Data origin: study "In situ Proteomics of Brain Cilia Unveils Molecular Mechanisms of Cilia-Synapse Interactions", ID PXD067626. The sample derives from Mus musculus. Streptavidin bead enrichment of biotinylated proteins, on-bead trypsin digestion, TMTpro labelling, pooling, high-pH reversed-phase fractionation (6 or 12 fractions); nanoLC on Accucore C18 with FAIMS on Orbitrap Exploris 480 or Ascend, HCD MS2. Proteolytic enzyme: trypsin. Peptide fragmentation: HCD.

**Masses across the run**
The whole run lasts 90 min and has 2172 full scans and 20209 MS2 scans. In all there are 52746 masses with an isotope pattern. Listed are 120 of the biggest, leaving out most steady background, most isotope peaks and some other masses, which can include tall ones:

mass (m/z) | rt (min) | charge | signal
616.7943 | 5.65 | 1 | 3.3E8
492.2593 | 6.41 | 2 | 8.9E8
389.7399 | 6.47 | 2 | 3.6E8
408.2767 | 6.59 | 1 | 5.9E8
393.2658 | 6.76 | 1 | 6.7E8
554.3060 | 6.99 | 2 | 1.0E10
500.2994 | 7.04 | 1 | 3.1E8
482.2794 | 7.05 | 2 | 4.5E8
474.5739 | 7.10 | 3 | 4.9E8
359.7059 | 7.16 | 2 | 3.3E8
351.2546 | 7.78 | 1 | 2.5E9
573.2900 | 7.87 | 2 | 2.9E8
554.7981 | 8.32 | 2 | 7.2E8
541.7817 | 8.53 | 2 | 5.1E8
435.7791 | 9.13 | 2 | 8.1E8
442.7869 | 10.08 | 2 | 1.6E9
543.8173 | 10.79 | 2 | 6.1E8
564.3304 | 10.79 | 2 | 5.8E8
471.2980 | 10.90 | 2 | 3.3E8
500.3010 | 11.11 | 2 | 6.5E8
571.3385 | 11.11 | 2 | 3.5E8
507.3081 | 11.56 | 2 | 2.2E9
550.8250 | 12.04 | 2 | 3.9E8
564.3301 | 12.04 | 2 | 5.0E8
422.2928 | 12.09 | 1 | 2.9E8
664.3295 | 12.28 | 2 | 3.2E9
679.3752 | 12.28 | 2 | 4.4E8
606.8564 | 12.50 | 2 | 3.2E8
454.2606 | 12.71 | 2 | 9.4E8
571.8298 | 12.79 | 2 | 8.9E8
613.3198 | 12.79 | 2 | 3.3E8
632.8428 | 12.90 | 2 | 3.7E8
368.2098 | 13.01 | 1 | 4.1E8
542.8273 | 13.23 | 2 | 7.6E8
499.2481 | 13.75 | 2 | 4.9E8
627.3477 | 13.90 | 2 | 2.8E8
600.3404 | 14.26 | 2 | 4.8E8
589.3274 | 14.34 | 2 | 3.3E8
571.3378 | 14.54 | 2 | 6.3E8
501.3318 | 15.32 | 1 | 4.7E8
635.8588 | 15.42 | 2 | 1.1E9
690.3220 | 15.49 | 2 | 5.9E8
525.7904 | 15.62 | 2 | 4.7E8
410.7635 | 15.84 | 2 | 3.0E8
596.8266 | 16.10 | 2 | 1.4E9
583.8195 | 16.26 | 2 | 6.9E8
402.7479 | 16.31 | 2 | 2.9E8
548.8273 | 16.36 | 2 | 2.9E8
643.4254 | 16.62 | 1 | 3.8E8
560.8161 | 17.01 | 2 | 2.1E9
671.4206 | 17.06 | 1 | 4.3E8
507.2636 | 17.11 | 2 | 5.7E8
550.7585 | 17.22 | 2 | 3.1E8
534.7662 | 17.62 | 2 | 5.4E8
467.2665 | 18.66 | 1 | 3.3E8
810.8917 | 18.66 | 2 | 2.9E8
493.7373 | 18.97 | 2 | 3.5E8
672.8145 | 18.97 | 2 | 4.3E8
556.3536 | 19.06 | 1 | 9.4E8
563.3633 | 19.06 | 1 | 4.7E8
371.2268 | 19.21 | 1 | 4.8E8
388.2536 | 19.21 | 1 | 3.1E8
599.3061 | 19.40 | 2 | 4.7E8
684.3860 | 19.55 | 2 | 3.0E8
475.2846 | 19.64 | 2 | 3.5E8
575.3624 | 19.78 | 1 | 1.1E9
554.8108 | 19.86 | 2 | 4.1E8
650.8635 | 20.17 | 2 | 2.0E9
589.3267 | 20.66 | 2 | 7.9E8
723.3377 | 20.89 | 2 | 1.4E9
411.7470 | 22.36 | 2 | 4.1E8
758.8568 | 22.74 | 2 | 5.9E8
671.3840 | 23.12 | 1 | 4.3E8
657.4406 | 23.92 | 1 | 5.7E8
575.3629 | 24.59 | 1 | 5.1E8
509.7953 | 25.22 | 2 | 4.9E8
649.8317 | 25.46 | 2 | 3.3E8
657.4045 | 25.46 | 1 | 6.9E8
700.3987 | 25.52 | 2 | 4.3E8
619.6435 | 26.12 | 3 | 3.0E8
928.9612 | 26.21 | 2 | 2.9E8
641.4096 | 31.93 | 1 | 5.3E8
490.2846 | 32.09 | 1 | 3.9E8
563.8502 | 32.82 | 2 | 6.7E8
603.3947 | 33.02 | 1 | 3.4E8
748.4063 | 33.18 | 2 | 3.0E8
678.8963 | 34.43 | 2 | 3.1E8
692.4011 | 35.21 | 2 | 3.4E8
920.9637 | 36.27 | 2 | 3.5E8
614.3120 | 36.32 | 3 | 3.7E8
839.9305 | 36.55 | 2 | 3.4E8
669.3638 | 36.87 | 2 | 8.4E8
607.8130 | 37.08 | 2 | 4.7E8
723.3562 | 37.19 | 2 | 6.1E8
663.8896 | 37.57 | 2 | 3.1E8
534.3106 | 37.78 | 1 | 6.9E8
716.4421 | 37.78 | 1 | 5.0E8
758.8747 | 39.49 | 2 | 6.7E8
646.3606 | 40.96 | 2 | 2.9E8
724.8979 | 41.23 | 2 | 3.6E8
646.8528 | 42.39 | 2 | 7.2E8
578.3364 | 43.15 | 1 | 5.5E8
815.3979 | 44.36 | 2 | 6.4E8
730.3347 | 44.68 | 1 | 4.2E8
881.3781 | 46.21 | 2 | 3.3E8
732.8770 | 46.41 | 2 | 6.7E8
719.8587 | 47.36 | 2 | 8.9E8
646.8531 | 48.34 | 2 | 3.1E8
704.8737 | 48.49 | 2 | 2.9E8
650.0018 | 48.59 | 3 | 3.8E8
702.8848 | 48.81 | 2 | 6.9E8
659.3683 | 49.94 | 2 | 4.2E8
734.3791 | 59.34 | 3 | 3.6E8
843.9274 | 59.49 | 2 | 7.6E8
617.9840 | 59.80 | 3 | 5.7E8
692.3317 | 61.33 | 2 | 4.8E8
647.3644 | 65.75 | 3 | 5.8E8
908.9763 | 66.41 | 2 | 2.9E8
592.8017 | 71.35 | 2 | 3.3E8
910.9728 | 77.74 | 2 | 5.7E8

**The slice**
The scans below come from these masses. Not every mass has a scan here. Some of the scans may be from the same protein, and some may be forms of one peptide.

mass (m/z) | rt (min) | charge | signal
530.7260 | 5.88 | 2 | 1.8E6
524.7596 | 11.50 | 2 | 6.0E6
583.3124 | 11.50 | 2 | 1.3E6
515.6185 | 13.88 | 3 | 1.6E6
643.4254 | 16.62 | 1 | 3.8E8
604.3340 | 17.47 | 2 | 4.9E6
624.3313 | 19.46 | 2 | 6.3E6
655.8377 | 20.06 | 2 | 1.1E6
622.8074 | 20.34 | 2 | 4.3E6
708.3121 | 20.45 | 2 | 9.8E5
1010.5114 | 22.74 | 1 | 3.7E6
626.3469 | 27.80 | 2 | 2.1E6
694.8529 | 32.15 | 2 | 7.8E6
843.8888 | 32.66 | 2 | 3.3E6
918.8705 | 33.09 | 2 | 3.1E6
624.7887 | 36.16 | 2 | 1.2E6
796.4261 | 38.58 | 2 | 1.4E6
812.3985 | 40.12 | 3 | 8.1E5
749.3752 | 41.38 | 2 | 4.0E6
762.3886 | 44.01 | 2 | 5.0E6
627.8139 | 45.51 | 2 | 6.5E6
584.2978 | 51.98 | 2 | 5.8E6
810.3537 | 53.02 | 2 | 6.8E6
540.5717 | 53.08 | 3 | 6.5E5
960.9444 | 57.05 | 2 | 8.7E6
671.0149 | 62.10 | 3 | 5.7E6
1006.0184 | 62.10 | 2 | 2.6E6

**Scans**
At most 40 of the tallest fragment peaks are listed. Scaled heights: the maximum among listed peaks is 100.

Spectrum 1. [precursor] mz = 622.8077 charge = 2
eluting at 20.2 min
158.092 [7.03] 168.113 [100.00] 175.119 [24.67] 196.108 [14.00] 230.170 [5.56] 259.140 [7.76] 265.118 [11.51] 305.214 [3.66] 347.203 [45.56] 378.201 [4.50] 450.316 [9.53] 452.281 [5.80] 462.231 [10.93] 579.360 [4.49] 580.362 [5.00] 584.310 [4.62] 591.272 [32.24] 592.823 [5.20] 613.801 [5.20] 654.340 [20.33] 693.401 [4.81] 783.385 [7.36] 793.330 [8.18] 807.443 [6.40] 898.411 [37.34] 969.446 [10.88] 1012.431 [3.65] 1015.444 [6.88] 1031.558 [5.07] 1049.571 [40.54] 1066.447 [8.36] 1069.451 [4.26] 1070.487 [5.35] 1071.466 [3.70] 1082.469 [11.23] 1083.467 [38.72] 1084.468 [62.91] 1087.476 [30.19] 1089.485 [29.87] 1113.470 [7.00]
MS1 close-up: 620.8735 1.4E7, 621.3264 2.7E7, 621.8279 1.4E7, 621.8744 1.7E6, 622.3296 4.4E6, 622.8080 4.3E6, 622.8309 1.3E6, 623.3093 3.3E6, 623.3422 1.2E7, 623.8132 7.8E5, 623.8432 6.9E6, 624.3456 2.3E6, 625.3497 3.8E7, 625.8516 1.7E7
Proposed peptide: (tmtpro)-FSDEDATR
Confidence in the match: 99%
Other contenders: none found
What each peak is:
347.20 y3
898.41 b5
591.27 y5
175.12 y1
654.34 b3
462.23 y4
969.45 b6
793.33 y7
259.14 y2-NH3
783.39 b4
158.09 y1-NH3
452.28 b1
1070.49 b7
613.80 prec-H2O²⁺
305.21 intact tag

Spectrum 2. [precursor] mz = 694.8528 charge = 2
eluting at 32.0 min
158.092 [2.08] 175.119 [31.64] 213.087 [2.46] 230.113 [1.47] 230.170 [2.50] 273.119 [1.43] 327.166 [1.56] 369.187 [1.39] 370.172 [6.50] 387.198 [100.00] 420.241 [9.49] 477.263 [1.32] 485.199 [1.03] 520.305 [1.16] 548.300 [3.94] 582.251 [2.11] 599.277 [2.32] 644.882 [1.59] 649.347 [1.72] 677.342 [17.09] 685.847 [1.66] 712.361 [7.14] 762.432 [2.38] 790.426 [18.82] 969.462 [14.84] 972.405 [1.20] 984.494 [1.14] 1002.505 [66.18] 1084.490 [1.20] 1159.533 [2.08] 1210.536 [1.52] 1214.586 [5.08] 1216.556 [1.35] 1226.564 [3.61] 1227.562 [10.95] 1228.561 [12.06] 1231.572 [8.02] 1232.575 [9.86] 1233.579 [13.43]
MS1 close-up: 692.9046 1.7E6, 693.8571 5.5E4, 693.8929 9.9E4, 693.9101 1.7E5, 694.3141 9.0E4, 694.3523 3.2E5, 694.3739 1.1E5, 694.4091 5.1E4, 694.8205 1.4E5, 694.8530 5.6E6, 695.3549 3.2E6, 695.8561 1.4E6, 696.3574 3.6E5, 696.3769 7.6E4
Proposed peptide: (tmtpro)-DGAELPDPDR
Confidence in the match: 99%
Other contenders: none found
What each peak is:
387.20 y3
1002.51 b7
175.12 y1
790.43 b5
677.34 b4
969.46 y9
420.24 b1
712.36 y6
370.17 y3-NH3
1214.59 b9
548.30 b3
213.09 internal PD
762.43 a5
599.28 y5
582.25 y5-NH3
158.09 y1-NH3
649.35 a4
685.85 prec-H2O²⁺
273.12 y2-NH3
369.19 y3-H2O
477.26 b2
520.31 a3
984.49 b7-H2O
485.20 y4-NH3

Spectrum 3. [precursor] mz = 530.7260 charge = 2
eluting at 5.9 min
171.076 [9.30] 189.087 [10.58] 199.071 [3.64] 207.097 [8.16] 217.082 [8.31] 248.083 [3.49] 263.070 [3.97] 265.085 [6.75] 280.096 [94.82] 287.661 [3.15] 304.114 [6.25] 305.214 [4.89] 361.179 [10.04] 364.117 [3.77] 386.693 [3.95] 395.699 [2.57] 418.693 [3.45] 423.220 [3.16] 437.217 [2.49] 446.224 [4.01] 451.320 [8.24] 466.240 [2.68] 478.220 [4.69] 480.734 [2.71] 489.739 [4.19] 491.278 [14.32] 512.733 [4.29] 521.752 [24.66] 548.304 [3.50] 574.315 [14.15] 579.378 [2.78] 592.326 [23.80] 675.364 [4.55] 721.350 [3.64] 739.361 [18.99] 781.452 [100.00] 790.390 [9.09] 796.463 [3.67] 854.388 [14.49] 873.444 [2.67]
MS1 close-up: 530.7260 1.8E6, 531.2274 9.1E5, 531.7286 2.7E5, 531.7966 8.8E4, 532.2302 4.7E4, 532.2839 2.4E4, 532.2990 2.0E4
Proposed peptide: not identified

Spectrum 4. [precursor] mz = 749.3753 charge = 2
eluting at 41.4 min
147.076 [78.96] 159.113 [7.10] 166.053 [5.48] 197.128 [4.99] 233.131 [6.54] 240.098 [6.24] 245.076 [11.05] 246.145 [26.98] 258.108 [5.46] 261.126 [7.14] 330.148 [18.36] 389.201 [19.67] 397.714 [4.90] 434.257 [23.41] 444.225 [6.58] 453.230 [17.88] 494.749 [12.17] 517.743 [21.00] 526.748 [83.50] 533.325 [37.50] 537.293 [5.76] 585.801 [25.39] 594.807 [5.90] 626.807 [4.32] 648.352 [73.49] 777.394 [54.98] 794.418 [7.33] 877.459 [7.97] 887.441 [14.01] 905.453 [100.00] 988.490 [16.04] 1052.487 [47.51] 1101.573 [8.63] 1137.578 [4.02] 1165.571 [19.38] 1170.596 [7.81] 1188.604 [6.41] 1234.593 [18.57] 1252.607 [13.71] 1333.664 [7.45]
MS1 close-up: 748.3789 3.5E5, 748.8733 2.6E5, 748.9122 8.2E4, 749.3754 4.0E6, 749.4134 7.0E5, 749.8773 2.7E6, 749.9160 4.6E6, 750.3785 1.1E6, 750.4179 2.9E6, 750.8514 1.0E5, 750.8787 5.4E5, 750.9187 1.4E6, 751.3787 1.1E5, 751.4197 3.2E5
Proposed peptide: (tmtpro)-EVDEQM(ox)LSVQ
Confidence in the match: 99%
Other contenders: none found
What each peak is:
905.45 b5
147.08 y1
648.35 b3
777.39 b4
1052.49 b6
533.33 b2
246.15 y2
434.26 b1
1165.57 b7
1234.59 b8-H2O
988.49 b6-CH4SO
887.44 b5-H2O
1252.61 b8
245.08 internal DE
1101.57 b7-CH4SO
877.46 a5
1333.66 b9-H2O
261.13 internal M(ox)L
233.13 internal M(ox)L-CO
1188.60 b8-CH4SO
240.10 internal EQ-H2O
258.11 internal EQ
1137.58 a7

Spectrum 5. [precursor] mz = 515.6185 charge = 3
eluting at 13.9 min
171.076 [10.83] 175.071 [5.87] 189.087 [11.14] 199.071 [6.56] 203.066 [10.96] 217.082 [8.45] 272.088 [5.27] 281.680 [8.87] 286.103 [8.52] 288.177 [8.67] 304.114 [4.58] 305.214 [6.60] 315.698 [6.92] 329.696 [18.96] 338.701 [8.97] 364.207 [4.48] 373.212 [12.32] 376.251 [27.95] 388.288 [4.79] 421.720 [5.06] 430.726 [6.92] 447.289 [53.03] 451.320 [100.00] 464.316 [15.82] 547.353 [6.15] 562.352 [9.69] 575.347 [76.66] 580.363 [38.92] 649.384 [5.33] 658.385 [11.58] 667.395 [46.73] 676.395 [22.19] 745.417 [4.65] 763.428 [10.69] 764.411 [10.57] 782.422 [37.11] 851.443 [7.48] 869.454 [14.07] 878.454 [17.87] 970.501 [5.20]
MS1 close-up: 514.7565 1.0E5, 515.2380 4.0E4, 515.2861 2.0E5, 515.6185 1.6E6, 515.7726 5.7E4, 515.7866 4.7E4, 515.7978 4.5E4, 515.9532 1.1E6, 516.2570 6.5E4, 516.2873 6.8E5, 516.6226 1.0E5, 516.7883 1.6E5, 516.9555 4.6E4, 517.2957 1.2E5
Proposed peptide: (tmtpro)-AAQTSDSEK(tmtpro)
Confidence in the match: 99%
Other contenders: none found
What each peak is:
451.32 y1
575.35 b3
447.29 b2
667.40 y3
580.36 y2
782.42 y4
376.25 b1
676.40 b4
878.45 b6
869.45 y5
658.39 b4-H2O
189.09 internal TS
203.07 internal SD
171.08 internal TS-H2O
763.43 b5
764.41 y4-H2O
562.35 y2-H2O
281.68 y2-H2O²⁺
286.10 internal TSD-H2O
217.08 internal SE
851.44 y5-H2O
305.21 intact tag
199.07 internal SE-H2O
547.35 a3
175.07 internal SD-CO
649.38 y3-H2O
970.50 y6
745.42 b5-H2O
304.11 internal TSD

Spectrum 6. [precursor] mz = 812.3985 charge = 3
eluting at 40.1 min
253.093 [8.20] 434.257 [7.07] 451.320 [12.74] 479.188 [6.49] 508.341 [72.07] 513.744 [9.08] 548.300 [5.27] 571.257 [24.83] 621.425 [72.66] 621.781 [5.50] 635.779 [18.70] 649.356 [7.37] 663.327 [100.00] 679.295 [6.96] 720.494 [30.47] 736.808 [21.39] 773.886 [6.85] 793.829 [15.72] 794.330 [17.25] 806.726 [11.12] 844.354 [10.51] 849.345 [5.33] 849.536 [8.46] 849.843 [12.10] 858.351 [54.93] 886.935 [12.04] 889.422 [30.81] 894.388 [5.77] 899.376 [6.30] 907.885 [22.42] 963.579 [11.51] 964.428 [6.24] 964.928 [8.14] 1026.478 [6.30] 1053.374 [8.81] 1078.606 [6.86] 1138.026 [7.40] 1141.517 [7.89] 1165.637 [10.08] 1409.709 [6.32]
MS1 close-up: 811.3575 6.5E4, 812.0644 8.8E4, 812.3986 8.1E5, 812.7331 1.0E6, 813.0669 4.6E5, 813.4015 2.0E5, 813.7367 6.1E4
Proposed peptide: (tmtpro)-ENDPEHDESDNEVLGK(tmtpro)
Confidence in the match: 99%
Other contenders: none found
What each peak is:
663.33 b3
621.43 y3
508.34 y2
858.35 b12²⁺
889.42 b5
720.49 y4
571.26 b7²⁺
907.89 b13²⁺
736.81 b10²⁺
635.78 b8²⁺
794.33 b11²⁺ isotope
793.83 b11²⁺
451.32 y1
849.84 b12-NH3²⁺
886.94 y13²⁺
963.58 y6
806.73 prec-NH3³⁺
1165.64 y8
513.74 b6²⁺
849.54 y5
253.09 internal HD
964.93 b14²⁺ isotope
1141.52 b7
434.26 b1
679.30 b9²⁺
1078.61 y7
773.89 y11²⁺
479.19 internal DPEH
1409.71 y10
1026.48 b6
899.38 b13-NH3²⁺
964.43 b14²⁺
849.35 b12-H2O²⁺
548.30 b2

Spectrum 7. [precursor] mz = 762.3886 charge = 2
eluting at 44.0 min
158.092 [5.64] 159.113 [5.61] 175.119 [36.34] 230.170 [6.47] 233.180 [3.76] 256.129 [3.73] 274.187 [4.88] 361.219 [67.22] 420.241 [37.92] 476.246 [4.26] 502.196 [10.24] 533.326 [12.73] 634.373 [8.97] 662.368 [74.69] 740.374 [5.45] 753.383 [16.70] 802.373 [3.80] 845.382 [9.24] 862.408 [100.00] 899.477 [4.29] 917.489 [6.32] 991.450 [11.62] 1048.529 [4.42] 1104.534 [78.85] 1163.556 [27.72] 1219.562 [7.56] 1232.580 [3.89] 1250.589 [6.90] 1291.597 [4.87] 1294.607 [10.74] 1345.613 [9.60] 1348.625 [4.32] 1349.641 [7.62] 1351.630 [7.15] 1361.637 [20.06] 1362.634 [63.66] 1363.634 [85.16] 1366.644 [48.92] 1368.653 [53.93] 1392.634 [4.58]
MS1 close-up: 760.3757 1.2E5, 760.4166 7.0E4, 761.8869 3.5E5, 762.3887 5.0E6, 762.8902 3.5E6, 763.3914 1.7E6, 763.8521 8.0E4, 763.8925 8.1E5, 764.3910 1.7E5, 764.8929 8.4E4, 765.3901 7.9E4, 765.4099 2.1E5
Proposed peptide: (tmtpro)-DLEPGTMDSVR
Confidence in the match: 99%
Other contenders: none found
What each peak is:
862.41 y8
1104.53 y10
662.37 b3
361.22 y3
420.24 b1
175.12 y1
1163.56 b8
753.38 prec-H2O²⁺
533.33 b2
991.45 y9
502.20 internal PGTMD
845.38 y8-NH3
634.37 a3
1250.59 b9
917.49 b6
158.09 y1-NH3
274.19 y2
1048.53 b7
899.48 b6-H2O
476.25 y4
1232.58 b9-H2O
256.13 internal PGT

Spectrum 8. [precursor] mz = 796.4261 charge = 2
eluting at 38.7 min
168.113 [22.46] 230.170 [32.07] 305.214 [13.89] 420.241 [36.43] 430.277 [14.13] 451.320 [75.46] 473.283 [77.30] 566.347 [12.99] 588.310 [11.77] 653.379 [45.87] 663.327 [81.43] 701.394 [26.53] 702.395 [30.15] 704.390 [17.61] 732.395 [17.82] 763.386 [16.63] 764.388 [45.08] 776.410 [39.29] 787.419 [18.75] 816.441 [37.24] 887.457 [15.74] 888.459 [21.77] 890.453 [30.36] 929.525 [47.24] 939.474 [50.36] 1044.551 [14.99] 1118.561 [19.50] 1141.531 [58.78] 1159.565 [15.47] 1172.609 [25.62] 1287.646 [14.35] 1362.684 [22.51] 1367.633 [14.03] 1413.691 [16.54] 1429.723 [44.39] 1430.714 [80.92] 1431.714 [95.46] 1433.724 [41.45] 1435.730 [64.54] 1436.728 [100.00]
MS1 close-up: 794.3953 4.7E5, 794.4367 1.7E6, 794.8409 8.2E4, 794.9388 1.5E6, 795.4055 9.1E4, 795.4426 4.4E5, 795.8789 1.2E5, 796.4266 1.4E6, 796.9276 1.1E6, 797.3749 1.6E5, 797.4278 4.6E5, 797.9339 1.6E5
Proposed peptide: (tmtpro)-DQDLYSDK(tmtpro)
Confidence in the match: 99%
Other contenders: none found
What each peak is:
663.33 b3
451.32 y1
1141.53 b7
939.47 b5
929.53 y5
653.38 y3
776.41 b4
816.44 y4
420.24 b1
1172.61 y7
787.42 prec-H2O²⁺
1044.55 y6
305.21 intact tag
566.35 y2

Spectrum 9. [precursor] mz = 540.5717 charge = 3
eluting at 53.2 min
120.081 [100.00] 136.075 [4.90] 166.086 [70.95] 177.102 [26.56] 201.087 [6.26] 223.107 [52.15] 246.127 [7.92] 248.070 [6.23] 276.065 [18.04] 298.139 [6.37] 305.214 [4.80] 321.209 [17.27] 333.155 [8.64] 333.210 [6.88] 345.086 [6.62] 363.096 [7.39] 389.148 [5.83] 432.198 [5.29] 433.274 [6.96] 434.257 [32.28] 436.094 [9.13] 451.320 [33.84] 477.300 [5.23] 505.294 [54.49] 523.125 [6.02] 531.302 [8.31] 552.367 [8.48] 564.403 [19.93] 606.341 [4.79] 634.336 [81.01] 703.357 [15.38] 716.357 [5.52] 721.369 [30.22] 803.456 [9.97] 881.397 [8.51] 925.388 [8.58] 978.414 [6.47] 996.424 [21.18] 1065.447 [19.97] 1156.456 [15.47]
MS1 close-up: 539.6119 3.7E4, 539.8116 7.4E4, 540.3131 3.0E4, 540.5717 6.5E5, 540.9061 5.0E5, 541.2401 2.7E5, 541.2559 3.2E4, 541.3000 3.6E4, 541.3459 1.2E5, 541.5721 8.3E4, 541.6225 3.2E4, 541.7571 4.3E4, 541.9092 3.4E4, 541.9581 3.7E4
Proposed peptide: (tmtpro)-EAESC(cam)DC(cam)LQGF
Confidence in the match: 99%
Other contenders: none found
What each peak is:
120.08 F immonium
634.34 b3
166.09 y1
505.29 b2
223.11 y2
434.26 b1
721.37 b4
996.42 b6
276.07 internal C(cam)D
1156.46 b7
703.36 b4-H2O
436.09 internal C(cam)DC(cam)
333.16 y3-H2O
881.40 b5
363.10 internal SC(cam)D
345.09 internal SC(cam)D-H2O
978.41 b6-H2O
201.09 internal AE
248.07 internal SC(cam)
523.13 internal SC(cam)DC(cam)
389.15 internal DC(cam)L
477.30 a2
305.21 intact tag
606.34 a3

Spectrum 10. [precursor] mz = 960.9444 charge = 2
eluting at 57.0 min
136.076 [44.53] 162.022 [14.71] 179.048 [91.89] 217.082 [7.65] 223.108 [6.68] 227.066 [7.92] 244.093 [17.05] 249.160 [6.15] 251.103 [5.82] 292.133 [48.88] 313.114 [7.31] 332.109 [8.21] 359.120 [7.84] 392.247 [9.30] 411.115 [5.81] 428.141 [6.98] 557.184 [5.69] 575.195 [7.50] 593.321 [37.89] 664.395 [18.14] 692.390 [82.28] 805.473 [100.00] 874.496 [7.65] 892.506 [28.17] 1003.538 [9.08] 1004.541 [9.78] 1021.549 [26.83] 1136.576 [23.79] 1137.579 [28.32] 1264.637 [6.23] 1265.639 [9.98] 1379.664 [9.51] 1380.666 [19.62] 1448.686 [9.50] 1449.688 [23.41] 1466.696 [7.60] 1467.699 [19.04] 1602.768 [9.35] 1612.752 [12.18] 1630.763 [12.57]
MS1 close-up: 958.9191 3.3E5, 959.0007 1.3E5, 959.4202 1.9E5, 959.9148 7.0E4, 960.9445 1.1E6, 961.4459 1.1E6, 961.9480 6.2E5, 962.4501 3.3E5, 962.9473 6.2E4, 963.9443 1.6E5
Proposed peptide: (tmtpro)-SSNVLSEDQDSYLC(cam)
Confidence in the match: 99%
Other contenders: none found
What each peak is:
805.47 b5
179.05 y1
692.39 b4
292.13 y2
136.08 Y immonium
593.32 b3
1137.58 b8 isotope
892.51 b6
1021.55 b7
1136.58 b8
664.40 a4
244.09 internal DQ
1004.54 b7-H2O isotope
1379.66 b10
1448.69 b11-H2O
392.25 b1
1003.54 b7-H2O
332.11 internal SED
359.12 internal DQD
874.50 b6-H2O
217.08 internal SE
1466.70 b11
223.11 internal SY-CO
1264.64 b9
251.10 internal SY

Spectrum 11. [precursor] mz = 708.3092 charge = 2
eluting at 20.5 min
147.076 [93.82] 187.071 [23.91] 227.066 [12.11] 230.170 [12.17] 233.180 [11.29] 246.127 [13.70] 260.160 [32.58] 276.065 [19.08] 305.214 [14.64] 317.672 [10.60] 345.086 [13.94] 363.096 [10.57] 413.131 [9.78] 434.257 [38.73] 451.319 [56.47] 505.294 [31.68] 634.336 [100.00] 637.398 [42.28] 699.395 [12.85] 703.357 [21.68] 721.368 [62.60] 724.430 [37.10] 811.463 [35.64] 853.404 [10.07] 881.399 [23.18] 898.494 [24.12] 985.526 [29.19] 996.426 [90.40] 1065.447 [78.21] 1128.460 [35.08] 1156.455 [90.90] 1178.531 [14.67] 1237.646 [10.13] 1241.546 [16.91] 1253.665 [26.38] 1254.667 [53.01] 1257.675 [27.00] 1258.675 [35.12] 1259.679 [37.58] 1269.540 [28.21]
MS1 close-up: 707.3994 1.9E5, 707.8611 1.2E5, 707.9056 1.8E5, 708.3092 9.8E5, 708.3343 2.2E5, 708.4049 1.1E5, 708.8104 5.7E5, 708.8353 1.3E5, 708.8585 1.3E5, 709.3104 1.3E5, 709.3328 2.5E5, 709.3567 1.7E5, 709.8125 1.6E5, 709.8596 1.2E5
Against scan 9, the neutral mass is about 204.09 Da lighter. Shared peaks include scan 9's b1, b2, b3, b4, b5, b6 and b7.
Proposed peptide: (tmtpro)-EAESC(cam)DC(cam)LQ
Confidence in the match: 99%
Other contenders: none found
What each peak is:
634.34 b3
147.08 y1
1156.46 b7
996.43 b6
721.37 b4
434.26 b1
1128.46 a7
260.16 y2
505.29 b2
1269.54 b8
881.40 b5
703.36 b4-H2O
276.07 internal C(cam)D
1241.55 a8
305.21 intact tag
345.09 internal SC(cam)D-H2O
363.10 internal SC(cam)D
853.40 a5

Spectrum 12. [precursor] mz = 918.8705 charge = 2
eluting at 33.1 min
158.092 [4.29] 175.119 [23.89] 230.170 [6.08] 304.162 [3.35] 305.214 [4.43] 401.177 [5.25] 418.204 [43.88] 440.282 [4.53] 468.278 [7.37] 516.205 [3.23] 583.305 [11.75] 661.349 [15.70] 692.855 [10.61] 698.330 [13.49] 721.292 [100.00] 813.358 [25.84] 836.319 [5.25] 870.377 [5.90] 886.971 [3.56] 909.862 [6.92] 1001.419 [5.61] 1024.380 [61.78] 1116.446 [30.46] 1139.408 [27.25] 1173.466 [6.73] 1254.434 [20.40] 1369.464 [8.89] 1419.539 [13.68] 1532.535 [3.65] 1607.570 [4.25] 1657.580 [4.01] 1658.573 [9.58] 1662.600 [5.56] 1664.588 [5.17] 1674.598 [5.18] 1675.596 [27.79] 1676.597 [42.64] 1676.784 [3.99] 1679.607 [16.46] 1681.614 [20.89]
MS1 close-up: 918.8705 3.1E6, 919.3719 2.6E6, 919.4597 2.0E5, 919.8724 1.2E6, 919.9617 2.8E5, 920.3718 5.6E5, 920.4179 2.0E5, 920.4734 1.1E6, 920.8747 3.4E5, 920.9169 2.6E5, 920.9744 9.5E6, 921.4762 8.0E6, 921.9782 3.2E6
Proposed peptide: (tmtpro)-YDDDGMDGMDNER
Confidence in the match: 99%
Other contenders: none found
What each peak is:
721.29 y6
1024.38 y9
418.20 y3
1116.45 b7
1139.41 y10
813.36 b4
175.12 y1
1254.43 y11
1419.54 b10
698.33 b3
583.31 b2
1369.46 y12
468.28 b1
909.86 prec-H2O²⁺
1173.47 b8
870.38 b5
1001.42 b6
836.32 y7
401.18 y3-NH3
440.28 a1
305.21 intact tag
158.09 y1-NH3
304.16 y2
516.21 y4-NH3

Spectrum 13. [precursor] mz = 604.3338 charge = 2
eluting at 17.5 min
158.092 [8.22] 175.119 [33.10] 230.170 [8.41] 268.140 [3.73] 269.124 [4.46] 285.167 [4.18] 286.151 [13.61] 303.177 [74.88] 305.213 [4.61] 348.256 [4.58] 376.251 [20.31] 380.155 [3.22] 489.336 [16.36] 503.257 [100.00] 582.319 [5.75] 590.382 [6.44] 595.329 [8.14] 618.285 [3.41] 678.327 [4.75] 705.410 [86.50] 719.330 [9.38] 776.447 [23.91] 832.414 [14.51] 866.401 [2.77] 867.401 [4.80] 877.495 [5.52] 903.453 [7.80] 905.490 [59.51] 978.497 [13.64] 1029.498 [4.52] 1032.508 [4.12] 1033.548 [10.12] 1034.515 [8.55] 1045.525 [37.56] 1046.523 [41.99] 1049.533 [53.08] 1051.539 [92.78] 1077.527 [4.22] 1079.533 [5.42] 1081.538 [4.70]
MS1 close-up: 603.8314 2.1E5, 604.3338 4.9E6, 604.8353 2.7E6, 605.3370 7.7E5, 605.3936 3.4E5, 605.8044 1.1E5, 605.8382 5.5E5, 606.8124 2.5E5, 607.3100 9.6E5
Proposed peptide: (tmtpro)-AITDAEQR
Confidence in the match: 99%
Other contenders: none found
What each peak is:
503.26 y4
705.41 b4
303.18 y2
905.49 b6
175.12 y1
776.45 b5
376.25 b1
489.34 b2
832.41 y7
286.15 y2-NH3
1033.55 b7
719.33 y6
158.09 y1-NH3
595.33 prec-H2O²⁺
590.38 b3
877.50 a6
305.21 intact tag
348.26 a1
285.17 y2-H2O
618.29 y5

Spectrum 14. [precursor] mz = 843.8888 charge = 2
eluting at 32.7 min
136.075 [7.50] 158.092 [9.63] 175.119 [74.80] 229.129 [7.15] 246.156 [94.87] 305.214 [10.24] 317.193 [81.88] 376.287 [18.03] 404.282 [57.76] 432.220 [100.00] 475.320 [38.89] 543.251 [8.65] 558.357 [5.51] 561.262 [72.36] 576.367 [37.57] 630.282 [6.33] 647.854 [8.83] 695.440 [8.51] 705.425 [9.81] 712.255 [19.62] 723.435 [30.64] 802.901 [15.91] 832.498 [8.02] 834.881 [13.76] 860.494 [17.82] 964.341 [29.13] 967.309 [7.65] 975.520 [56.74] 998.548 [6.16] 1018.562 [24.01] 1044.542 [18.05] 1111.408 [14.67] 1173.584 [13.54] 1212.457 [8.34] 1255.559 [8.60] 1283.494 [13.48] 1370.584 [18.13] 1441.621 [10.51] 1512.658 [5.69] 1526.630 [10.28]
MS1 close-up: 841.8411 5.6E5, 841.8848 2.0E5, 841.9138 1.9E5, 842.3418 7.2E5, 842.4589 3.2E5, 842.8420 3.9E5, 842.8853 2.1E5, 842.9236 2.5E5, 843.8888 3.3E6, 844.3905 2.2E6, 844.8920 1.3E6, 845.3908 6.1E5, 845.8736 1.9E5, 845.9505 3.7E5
Proposed peptide: (tmtpro)-VATFHDC(triox)EDAAR
Confidence in the match: 90%
Other contenders: none found
What each peak is:
432.22 y4
246.16 y2
317.19 y3
175.12 y1
561.26 y5
404.28 b1
975.52 b6
475.32 b2
576.37 b3
723.44 b4
964.34 y8
712.26 y6
1370.58 b9
376.29 a1
860.49 b5
1111.41 y9
834.88 prec-H2O²⁺
1283.49 y11
1441.62 b10
305.21 intact tag
705.43 b4-H2O
158.09 y1-NH3
543.25 y5-H2O
1255.56 b8
695.44 a4
1212.46 y10
832.50 a5
229.13 y2-NH3
1512.66 b11
558.36 b3-H2O

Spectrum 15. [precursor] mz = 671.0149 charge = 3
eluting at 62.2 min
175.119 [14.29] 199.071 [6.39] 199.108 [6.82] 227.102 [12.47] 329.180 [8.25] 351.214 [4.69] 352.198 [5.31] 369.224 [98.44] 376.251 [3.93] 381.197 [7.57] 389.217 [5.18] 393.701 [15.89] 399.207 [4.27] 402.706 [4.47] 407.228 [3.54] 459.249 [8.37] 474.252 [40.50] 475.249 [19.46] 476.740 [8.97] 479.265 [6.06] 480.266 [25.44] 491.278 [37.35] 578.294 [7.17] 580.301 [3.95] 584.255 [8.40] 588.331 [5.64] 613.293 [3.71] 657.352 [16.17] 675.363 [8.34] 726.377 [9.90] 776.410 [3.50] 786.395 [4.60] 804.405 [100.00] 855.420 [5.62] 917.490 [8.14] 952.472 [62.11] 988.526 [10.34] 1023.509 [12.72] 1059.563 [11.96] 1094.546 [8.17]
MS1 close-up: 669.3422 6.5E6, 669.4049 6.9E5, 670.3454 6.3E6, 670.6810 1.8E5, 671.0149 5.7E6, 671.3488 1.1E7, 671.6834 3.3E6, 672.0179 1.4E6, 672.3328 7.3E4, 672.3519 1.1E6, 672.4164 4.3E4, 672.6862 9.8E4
Proposed peptide: (tmtpro)-ADPSELAAPELEDPPR
Confidence in the match: 99%
Other contenders: none found
What each peak is:
804.41 b5
369.22 y3
952.47 y8
491.28 b2
657.35 b4-H2O
175.12 y1
1023.51 y9
227.10 internal PE
1059.56 b8
988.53 b7
726.38 y6
476.74 y8²⁺
584.26 internal PELED
675.36 b4
1094.55 y10
917.49 b6
199.11 internal PE-CO
588.33 b3
855.42 y7
352.20 y3-NH3
351.21 y3-H2O
786.40 b5-H2O
376.25 b1
613.29 y5
776.41 a5

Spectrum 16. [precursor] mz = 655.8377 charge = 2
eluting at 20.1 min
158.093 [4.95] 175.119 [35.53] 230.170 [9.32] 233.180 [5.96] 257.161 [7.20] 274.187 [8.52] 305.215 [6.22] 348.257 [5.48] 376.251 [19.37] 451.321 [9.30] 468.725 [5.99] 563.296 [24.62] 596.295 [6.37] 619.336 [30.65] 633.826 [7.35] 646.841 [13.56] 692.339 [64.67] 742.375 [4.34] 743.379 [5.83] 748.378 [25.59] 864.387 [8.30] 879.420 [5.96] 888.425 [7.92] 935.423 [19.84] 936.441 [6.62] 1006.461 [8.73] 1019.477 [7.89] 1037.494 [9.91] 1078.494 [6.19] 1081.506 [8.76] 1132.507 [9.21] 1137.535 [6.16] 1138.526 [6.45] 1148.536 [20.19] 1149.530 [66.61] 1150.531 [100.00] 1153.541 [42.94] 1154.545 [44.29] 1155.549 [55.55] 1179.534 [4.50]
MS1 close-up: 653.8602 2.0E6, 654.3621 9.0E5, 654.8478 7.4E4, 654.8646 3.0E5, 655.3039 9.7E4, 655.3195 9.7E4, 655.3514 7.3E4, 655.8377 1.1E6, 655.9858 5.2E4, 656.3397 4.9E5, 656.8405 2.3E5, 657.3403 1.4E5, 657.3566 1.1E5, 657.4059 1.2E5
Proposed peptide: (tmtpro)-AAGDEMGTVR
Confidence in the match: 99%
Other contenders: none found
What each peak is:
692.34 y6
175.12 y1
619.34 b4
748.38 b5
563.30 y5
935.42 y9
376.25 b1
1037.49 b8
274.19 y2
864.39 y8
1019.48 b8-H2O
257.16 y2-NH3
936.44 b7
305.22 intact tag
879.42 b6
348.26 a1
158.09 y1-NH3

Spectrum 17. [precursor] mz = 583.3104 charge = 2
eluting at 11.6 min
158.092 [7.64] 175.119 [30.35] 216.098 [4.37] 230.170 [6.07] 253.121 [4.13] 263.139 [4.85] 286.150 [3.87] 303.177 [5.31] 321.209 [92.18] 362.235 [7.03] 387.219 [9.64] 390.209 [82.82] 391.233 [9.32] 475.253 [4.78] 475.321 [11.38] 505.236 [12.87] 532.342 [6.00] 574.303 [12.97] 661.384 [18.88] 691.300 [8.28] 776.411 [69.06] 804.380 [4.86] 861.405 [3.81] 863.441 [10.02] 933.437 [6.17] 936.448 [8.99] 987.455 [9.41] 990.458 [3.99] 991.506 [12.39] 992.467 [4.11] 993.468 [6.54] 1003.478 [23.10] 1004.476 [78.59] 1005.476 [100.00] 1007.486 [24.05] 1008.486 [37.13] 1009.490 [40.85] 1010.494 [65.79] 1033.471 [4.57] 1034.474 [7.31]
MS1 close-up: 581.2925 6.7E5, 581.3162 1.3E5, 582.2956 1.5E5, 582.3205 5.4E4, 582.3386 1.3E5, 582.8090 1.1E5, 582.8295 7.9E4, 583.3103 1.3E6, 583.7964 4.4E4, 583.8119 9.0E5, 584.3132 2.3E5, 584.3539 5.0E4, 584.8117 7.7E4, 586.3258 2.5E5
Proposed peptide: (tmtpro)-GLGEDSQR
Confidence in the match: 99%
Other contenders: none found
What each peak is:
390.21 y3
776.41 b5
175.12 y1
661.38 b4
574.30 prec-H2O²⁺
505.24 y4
991.51 b7
475.32 b2
863.44 b6
691.30 y6
158.09 y1-NH3
362.24 b1
532.34 b3
303.18 y2
804.38 y7
253.12 y4²⁺
286.15 y2-NH3

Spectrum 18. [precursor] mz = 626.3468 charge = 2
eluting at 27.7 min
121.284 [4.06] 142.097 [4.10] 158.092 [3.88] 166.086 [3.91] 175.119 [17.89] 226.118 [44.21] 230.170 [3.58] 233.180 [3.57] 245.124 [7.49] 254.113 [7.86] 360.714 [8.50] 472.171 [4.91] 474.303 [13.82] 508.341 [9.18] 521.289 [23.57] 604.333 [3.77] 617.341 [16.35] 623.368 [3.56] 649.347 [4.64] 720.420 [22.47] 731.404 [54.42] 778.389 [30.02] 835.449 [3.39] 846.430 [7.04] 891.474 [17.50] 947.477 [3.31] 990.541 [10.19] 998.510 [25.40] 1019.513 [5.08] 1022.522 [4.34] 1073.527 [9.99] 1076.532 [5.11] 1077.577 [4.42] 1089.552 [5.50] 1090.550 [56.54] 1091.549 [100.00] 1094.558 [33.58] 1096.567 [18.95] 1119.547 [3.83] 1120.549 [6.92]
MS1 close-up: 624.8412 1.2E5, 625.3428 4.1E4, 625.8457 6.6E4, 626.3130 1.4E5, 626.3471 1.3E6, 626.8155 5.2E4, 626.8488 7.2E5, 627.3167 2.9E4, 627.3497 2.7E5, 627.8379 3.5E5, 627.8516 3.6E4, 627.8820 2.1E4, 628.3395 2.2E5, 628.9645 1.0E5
Proposed peptide: (tmtpro)-TDAGELVSR
Confidence in the match: 99%
Other contenders: none found
What each peak is:
731.40 y7
778.39 b5
521.29 b2
175.12 y1
891.47 b6
617.34 prec-H2O²⁺
474.30 y4
990.54 b7
245.12 y2-NH3
846.43 y8
649.35 b4
1077.58 b8
158.09 y1-NH3

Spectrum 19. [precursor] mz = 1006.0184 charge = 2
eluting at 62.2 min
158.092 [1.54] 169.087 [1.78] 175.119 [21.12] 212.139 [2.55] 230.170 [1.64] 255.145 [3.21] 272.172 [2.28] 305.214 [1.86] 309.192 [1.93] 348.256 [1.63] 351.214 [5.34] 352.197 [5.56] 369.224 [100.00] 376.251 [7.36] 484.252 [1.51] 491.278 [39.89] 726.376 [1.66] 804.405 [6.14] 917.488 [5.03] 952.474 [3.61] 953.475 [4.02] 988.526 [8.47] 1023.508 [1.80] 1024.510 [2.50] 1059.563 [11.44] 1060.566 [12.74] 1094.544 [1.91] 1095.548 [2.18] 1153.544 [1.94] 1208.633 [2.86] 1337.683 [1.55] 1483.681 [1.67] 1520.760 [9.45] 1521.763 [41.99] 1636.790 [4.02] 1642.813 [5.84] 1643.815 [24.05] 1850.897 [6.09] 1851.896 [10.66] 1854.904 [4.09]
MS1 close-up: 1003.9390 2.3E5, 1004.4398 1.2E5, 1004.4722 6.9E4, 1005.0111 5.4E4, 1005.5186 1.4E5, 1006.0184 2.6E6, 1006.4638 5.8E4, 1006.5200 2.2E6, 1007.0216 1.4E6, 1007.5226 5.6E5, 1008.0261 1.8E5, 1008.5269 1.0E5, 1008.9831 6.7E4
The same neutral mass as scan 15, at another charge and at about the same time. Recurring here: that scan's b7, b8, y1, y3, y6, y8, y9 and y10.
Proposed peptide: (tmtpro)-ADPSELAAPELEDPPR
Confidence in the match: 99%
Other contenders: none found
What each peak is:
369.22 y3
491.28 b2
175.12 y1
1060.57 b8 isotope
1059.56 b8
1520.76 y14
988.53 b7
376.25 b1
804.41 b5
1642.81 b13
352.20 y3-NH3
351.21 y3-H2O
917.49 b6
953.48 y8 isotope
952.47 y8
255.15 y2-NH3
272.17 y2
1095.55 y10 isotope
1094.54 y10
305.21 intact tag
1023.51 y9
726.38 y6
348.26 a1
158.09 y1-NH3
484.25 y4

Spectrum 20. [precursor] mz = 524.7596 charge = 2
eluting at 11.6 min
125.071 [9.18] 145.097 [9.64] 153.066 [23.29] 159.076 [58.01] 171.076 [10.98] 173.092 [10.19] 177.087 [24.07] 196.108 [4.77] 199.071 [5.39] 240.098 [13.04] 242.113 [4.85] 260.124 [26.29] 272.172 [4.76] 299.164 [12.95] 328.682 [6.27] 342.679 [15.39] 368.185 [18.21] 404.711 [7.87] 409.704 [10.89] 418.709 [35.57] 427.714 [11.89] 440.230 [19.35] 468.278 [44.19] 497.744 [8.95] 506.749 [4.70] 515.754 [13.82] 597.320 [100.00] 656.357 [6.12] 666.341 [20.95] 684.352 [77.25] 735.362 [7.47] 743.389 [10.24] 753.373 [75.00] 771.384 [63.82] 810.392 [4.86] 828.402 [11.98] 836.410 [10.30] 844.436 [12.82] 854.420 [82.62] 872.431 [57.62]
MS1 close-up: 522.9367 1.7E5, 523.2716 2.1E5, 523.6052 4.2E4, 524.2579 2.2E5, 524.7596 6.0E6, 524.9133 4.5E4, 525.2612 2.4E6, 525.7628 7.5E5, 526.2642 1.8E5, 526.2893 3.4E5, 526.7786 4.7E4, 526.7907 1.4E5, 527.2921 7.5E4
Proposed peptide: (tmtpro)-YESSTAS
Confidence in the match: 98%
Other contenders: none found
What each peak is:
597.32 b2
854.42 b5-H2O
684.35 b3
753.37 b4-H2O
771.38 b4
159.08 y2-H2O
872.43 b5
468.28 b1
260.12 y3-H2O
177.09 y2
666.34 b3-H2O
515.75 prec-H2O²⁺
844.44 a5
743.39 a4
173.09 internal TA
145.10 internal TA-CO
656.36 a3

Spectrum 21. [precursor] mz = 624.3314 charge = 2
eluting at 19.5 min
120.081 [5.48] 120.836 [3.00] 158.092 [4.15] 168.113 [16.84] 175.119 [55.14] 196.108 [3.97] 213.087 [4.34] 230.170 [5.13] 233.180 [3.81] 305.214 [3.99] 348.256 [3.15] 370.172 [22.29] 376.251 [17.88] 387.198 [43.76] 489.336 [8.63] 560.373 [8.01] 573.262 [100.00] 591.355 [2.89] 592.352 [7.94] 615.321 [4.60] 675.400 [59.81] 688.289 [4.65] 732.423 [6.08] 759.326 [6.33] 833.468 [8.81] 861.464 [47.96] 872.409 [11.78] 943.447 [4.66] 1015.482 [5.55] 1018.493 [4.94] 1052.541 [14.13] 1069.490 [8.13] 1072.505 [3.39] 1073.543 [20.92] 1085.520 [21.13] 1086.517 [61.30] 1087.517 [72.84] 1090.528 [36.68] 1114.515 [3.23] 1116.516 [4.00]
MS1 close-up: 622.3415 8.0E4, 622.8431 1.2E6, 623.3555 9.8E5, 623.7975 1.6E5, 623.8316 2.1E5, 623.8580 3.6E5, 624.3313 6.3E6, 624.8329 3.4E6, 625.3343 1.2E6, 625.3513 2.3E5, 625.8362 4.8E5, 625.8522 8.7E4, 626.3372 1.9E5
Proposed peptide: (tmtpro)-ALADGEPDR
Confidence in the match: 99%
Other contenders: none found
What each peak is:
573.26 y5
675.40 b4
175.12 y1
861.46 b6
387.20 y3
370.17 y3-NH3
1073.54 b8
376.25 b1
872.41 y8
833.47 a6
489.34 b2
560.37 b3
759.33 y7
732.42 b5
688.29 y6
615.32 prec-H2O²⁺
213.09 internal PD
158.09 y1-NH3
305.21 intact tag
348.26 a1

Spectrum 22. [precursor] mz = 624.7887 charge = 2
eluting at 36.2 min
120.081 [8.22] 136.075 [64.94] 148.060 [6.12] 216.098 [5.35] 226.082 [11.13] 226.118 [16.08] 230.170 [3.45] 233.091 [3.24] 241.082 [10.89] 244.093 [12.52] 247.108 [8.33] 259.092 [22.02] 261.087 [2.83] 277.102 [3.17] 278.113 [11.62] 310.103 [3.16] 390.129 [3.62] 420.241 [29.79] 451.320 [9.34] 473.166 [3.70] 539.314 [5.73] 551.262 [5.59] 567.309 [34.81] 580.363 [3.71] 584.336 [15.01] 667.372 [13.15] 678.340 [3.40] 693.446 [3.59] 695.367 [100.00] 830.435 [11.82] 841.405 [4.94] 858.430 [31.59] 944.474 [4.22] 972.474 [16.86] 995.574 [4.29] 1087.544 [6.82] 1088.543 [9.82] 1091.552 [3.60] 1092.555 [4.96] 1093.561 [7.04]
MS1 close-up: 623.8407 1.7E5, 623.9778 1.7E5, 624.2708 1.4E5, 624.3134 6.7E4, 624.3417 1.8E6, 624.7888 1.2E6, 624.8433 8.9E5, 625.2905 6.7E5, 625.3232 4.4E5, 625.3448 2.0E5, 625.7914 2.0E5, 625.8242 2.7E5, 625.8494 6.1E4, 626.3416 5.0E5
Proposed peptide: (tmtpro)-DFQYNEE
Confidence in the match: 99%
Other contenders: none found
What each peak is:
695.37 b3
136.08 Y immonium
567.31 b2
858.43 b4
420.24 b1
259.09 y2-H2O
972.47 b5
667.37 a3
244.09 internal NE
830.44 a4
278.11 internal YN
226.08 internal NE-H2O
120.08 F immonium
148.06 y1
539.31 a2
216.10 internal NE-CO
841.41 b4-NH3
944.47 a5
678.34 b3-NH3
277.10 y2

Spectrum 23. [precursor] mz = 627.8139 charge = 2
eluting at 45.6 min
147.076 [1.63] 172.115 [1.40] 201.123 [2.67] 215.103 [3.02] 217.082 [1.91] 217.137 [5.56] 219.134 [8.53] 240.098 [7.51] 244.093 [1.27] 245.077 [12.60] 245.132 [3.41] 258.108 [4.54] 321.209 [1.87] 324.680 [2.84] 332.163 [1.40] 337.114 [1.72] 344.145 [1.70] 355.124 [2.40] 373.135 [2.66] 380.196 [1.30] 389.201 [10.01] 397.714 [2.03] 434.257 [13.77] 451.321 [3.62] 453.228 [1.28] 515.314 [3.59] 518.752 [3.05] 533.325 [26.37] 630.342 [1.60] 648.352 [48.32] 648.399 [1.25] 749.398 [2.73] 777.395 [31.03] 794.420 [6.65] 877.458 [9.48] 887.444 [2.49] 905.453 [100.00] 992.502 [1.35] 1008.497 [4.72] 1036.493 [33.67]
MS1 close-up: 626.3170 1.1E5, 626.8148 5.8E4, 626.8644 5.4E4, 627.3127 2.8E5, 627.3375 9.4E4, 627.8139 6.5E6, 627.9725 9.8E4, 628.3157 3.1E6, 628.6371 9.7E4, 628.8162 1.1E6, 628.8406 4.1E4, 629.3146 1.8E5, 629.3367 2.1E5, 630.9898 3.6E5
Against scan 4, this peptide measures about 243.12 Da lighter. Recurring here: scan 4's b1, b2, b3, b4 and b5.
Proposed peptide: (tmtpro)-EVDEQMLS
Confidence in the match: 99%
Other contenders: none found
What each peak is:
905.45 b5
648.35 b3
1036.49 b6
777.40 b4
533.33 b2
434.26 b1
245.08 internal DE
877.46 a5
219.13 y2
240.10 internal EQ-H2O
217.14 internal ML-CO
1008.50 a6
258.11 internal EQ
515.31 b2-H2O
245.13 internal ML
215.10 internal VD
749.40 a4
201.12 y2-H2O
373.14 internal DEQ
887.44 b5-H2O
355.12 internal DEQ-H2O
217.08 internal DE-CO
344.15 internal VDE
630.34 b3-H2O
332.16 y3-H2O

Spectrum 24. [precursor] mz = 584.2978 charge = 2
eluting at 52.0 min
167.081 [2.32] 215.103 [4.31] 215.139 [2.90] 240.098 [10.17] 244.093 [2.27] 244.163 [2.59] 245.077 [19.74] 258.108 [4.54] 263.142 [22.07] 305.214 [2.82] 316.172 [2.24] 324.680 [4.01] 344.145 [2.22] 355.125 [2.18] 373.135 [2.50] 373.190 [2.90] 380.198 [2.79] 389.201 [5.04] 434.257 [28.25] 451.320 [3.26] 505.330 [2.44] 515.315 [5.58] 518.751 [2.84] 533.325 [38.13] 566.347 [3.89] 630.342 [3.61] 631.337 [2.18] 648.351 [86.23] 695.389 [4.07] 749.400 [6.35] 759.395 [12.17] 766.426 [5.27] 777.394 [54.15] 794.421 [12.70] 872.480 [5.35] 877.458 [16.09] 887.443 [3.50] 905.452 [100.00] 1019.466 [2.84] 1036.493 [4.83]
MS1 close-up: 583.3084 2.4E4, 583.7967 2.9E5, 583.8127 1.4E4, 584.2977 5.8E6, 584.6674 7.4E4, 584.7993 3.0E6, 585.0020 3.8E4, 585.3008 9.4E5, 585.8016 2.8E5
Relative to scan 23, the neutral mass is about 87.03 Da lighter. The peaks in common include scan 23's b1, b2, b3, b4, b5 and b6.
Proposed peptide: (tmtpro)-EVDEQML
Confidence in the match: 99%
Other contenders: none found
What each peak is:
905.45 b5
648.35 b3
777.39 b4
533.33 b2
434.26 b1
263.14 y2
245.08 internal DE
877.46 a5
240.10 internal EQ-H2O
749.40 a4
515.32 b2-H2O
1036.49 b6
258.11 internal EQ
215.10 internal VD
630.34 b3-H2O
887.44 b5-H2O
373.19 y3-H2O
1019.47 b6-NH3
305.21 intact tag
373.14 internal DEQ
505.33 a2
344.15 internal VDE
355.13 internal DEQ-H2O

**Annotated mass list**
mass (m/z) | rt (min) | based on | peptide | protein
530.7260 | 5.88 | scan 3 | no label | -
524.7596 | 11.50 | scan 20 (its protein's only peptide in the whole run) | (tmtpro)-YESSTAS | Rps13 (rests on one peptide)
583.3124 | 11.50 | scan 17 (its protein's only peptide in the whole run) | (tmtpro)-GLGEDSQR | Man2c1 (rests on one peptide)
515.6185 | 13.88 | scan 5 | (tmtpro)-AAQTSDSEK(tmtpro) | Taldo1
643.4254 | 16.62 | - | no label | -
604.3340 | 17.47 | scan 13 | (tmtpro)-AITDAEQR | -
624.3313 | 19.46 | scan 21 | (tmtpro)-ALADGEPDR | Osbpl8
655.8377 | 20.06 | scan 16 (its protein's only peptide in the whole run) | (tmtpro)-AAGDEMGTVR | Stk4 (rests on one peptide)
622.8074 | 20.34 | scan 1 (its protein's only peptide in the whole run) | (tmtpro)-FSDEDATR | Dclk1 (rests on one peptide)
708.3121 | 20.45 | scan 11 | (tmtpro)-EAESC(cam)DC(cam)LQ | Tubb4a (or a close relative)
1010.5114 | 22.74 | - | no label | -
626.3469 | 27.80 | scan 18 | (tmtpro)-TDAGELVSR | Micu3
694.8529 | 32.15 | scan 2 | (tmtpro)-DGAELPDPDR | Cadm2
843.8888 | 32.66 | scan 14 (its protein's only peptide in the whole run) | (tmtpro)-VATFHDC(triox)EDAAR | Dpm3 (rests on one peptide)
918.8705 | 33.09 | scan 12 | (tmtpro)-YDDDGMDGMDNER | Akt3
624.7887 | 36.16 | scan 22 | (tmtpro)-DFQYNEE | Atp6v1c1
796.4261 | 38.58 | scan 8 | (tmtpro)-DQDLYSDK(tmtpro) | Osbpl8
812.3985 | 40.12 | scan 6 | (tmtpro)-ENDPEHDESDNEVLGK(tmtpro) | Osbpl8
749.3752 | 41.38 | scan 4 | (tmtpro)-EVDEQM(ox)LSVQ | Tubb4a
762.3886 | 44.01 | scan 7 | (tmtpro)-DLEPGTMDSVR | Tubb4a (or a close relative)
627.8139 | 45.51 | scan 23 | (tmtpro)-EVDEQMLS | Tubb4a
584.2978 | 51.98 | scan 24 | (tmtpro)-EVDEQML | Tubb4a (or a close relative)
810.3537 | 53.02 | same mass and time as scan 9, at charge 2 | (tmtpro)-EAESC(cam)DC(cam)LQGF | Tubb4a (or a close relative)
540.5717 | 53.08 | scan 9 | (tmtpro)-EAESC(cam)DC(cam)LQGF | Tubb4a (or a close relative)
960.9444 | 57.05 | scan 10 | (tmtpro)-SSNVLSEDQDSYLC(cam) | Atp6v1c1
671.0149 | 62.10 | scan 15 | (tmtpro)-ADPSELAAPELEDPPR | Micu3
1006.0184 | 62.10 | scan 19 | (tmtpro)-ADPSELAAPELEDPPR | Micu3

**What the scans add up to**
- Scans 4, 7, 9, 11, 23 and 24: 6 peptides of Tubulin beta-4A chain (Tubb4a, Q9D6F9). These scans cover residues 67-77, 123-133 and 325-334 of its 444 residues. 4 of the peptides could also come from a close relative.
- Scans 6, 8 and 21: 3 peptides of Oxysterol-binding protein-related protein 8 (Osbpl8, B9EJ86). These scans cover residues 4-12, 323-330 and 334-349 of its 889 residues.
- Scans 10 and 22: 2 peptides of V-type proton ATPase subunit C 1 (Atp6v1c1, Q9Z1G3). These scans cover residues 212-225 and 250-256 of its 382 residues.
- Scans 15, 18 and 19: 2 peptides of Calcium uptake protein 3, mitochondrial (Micu3, Q9CTY5). These scans cover residues 90-105 and 293-301 of its 523 residues.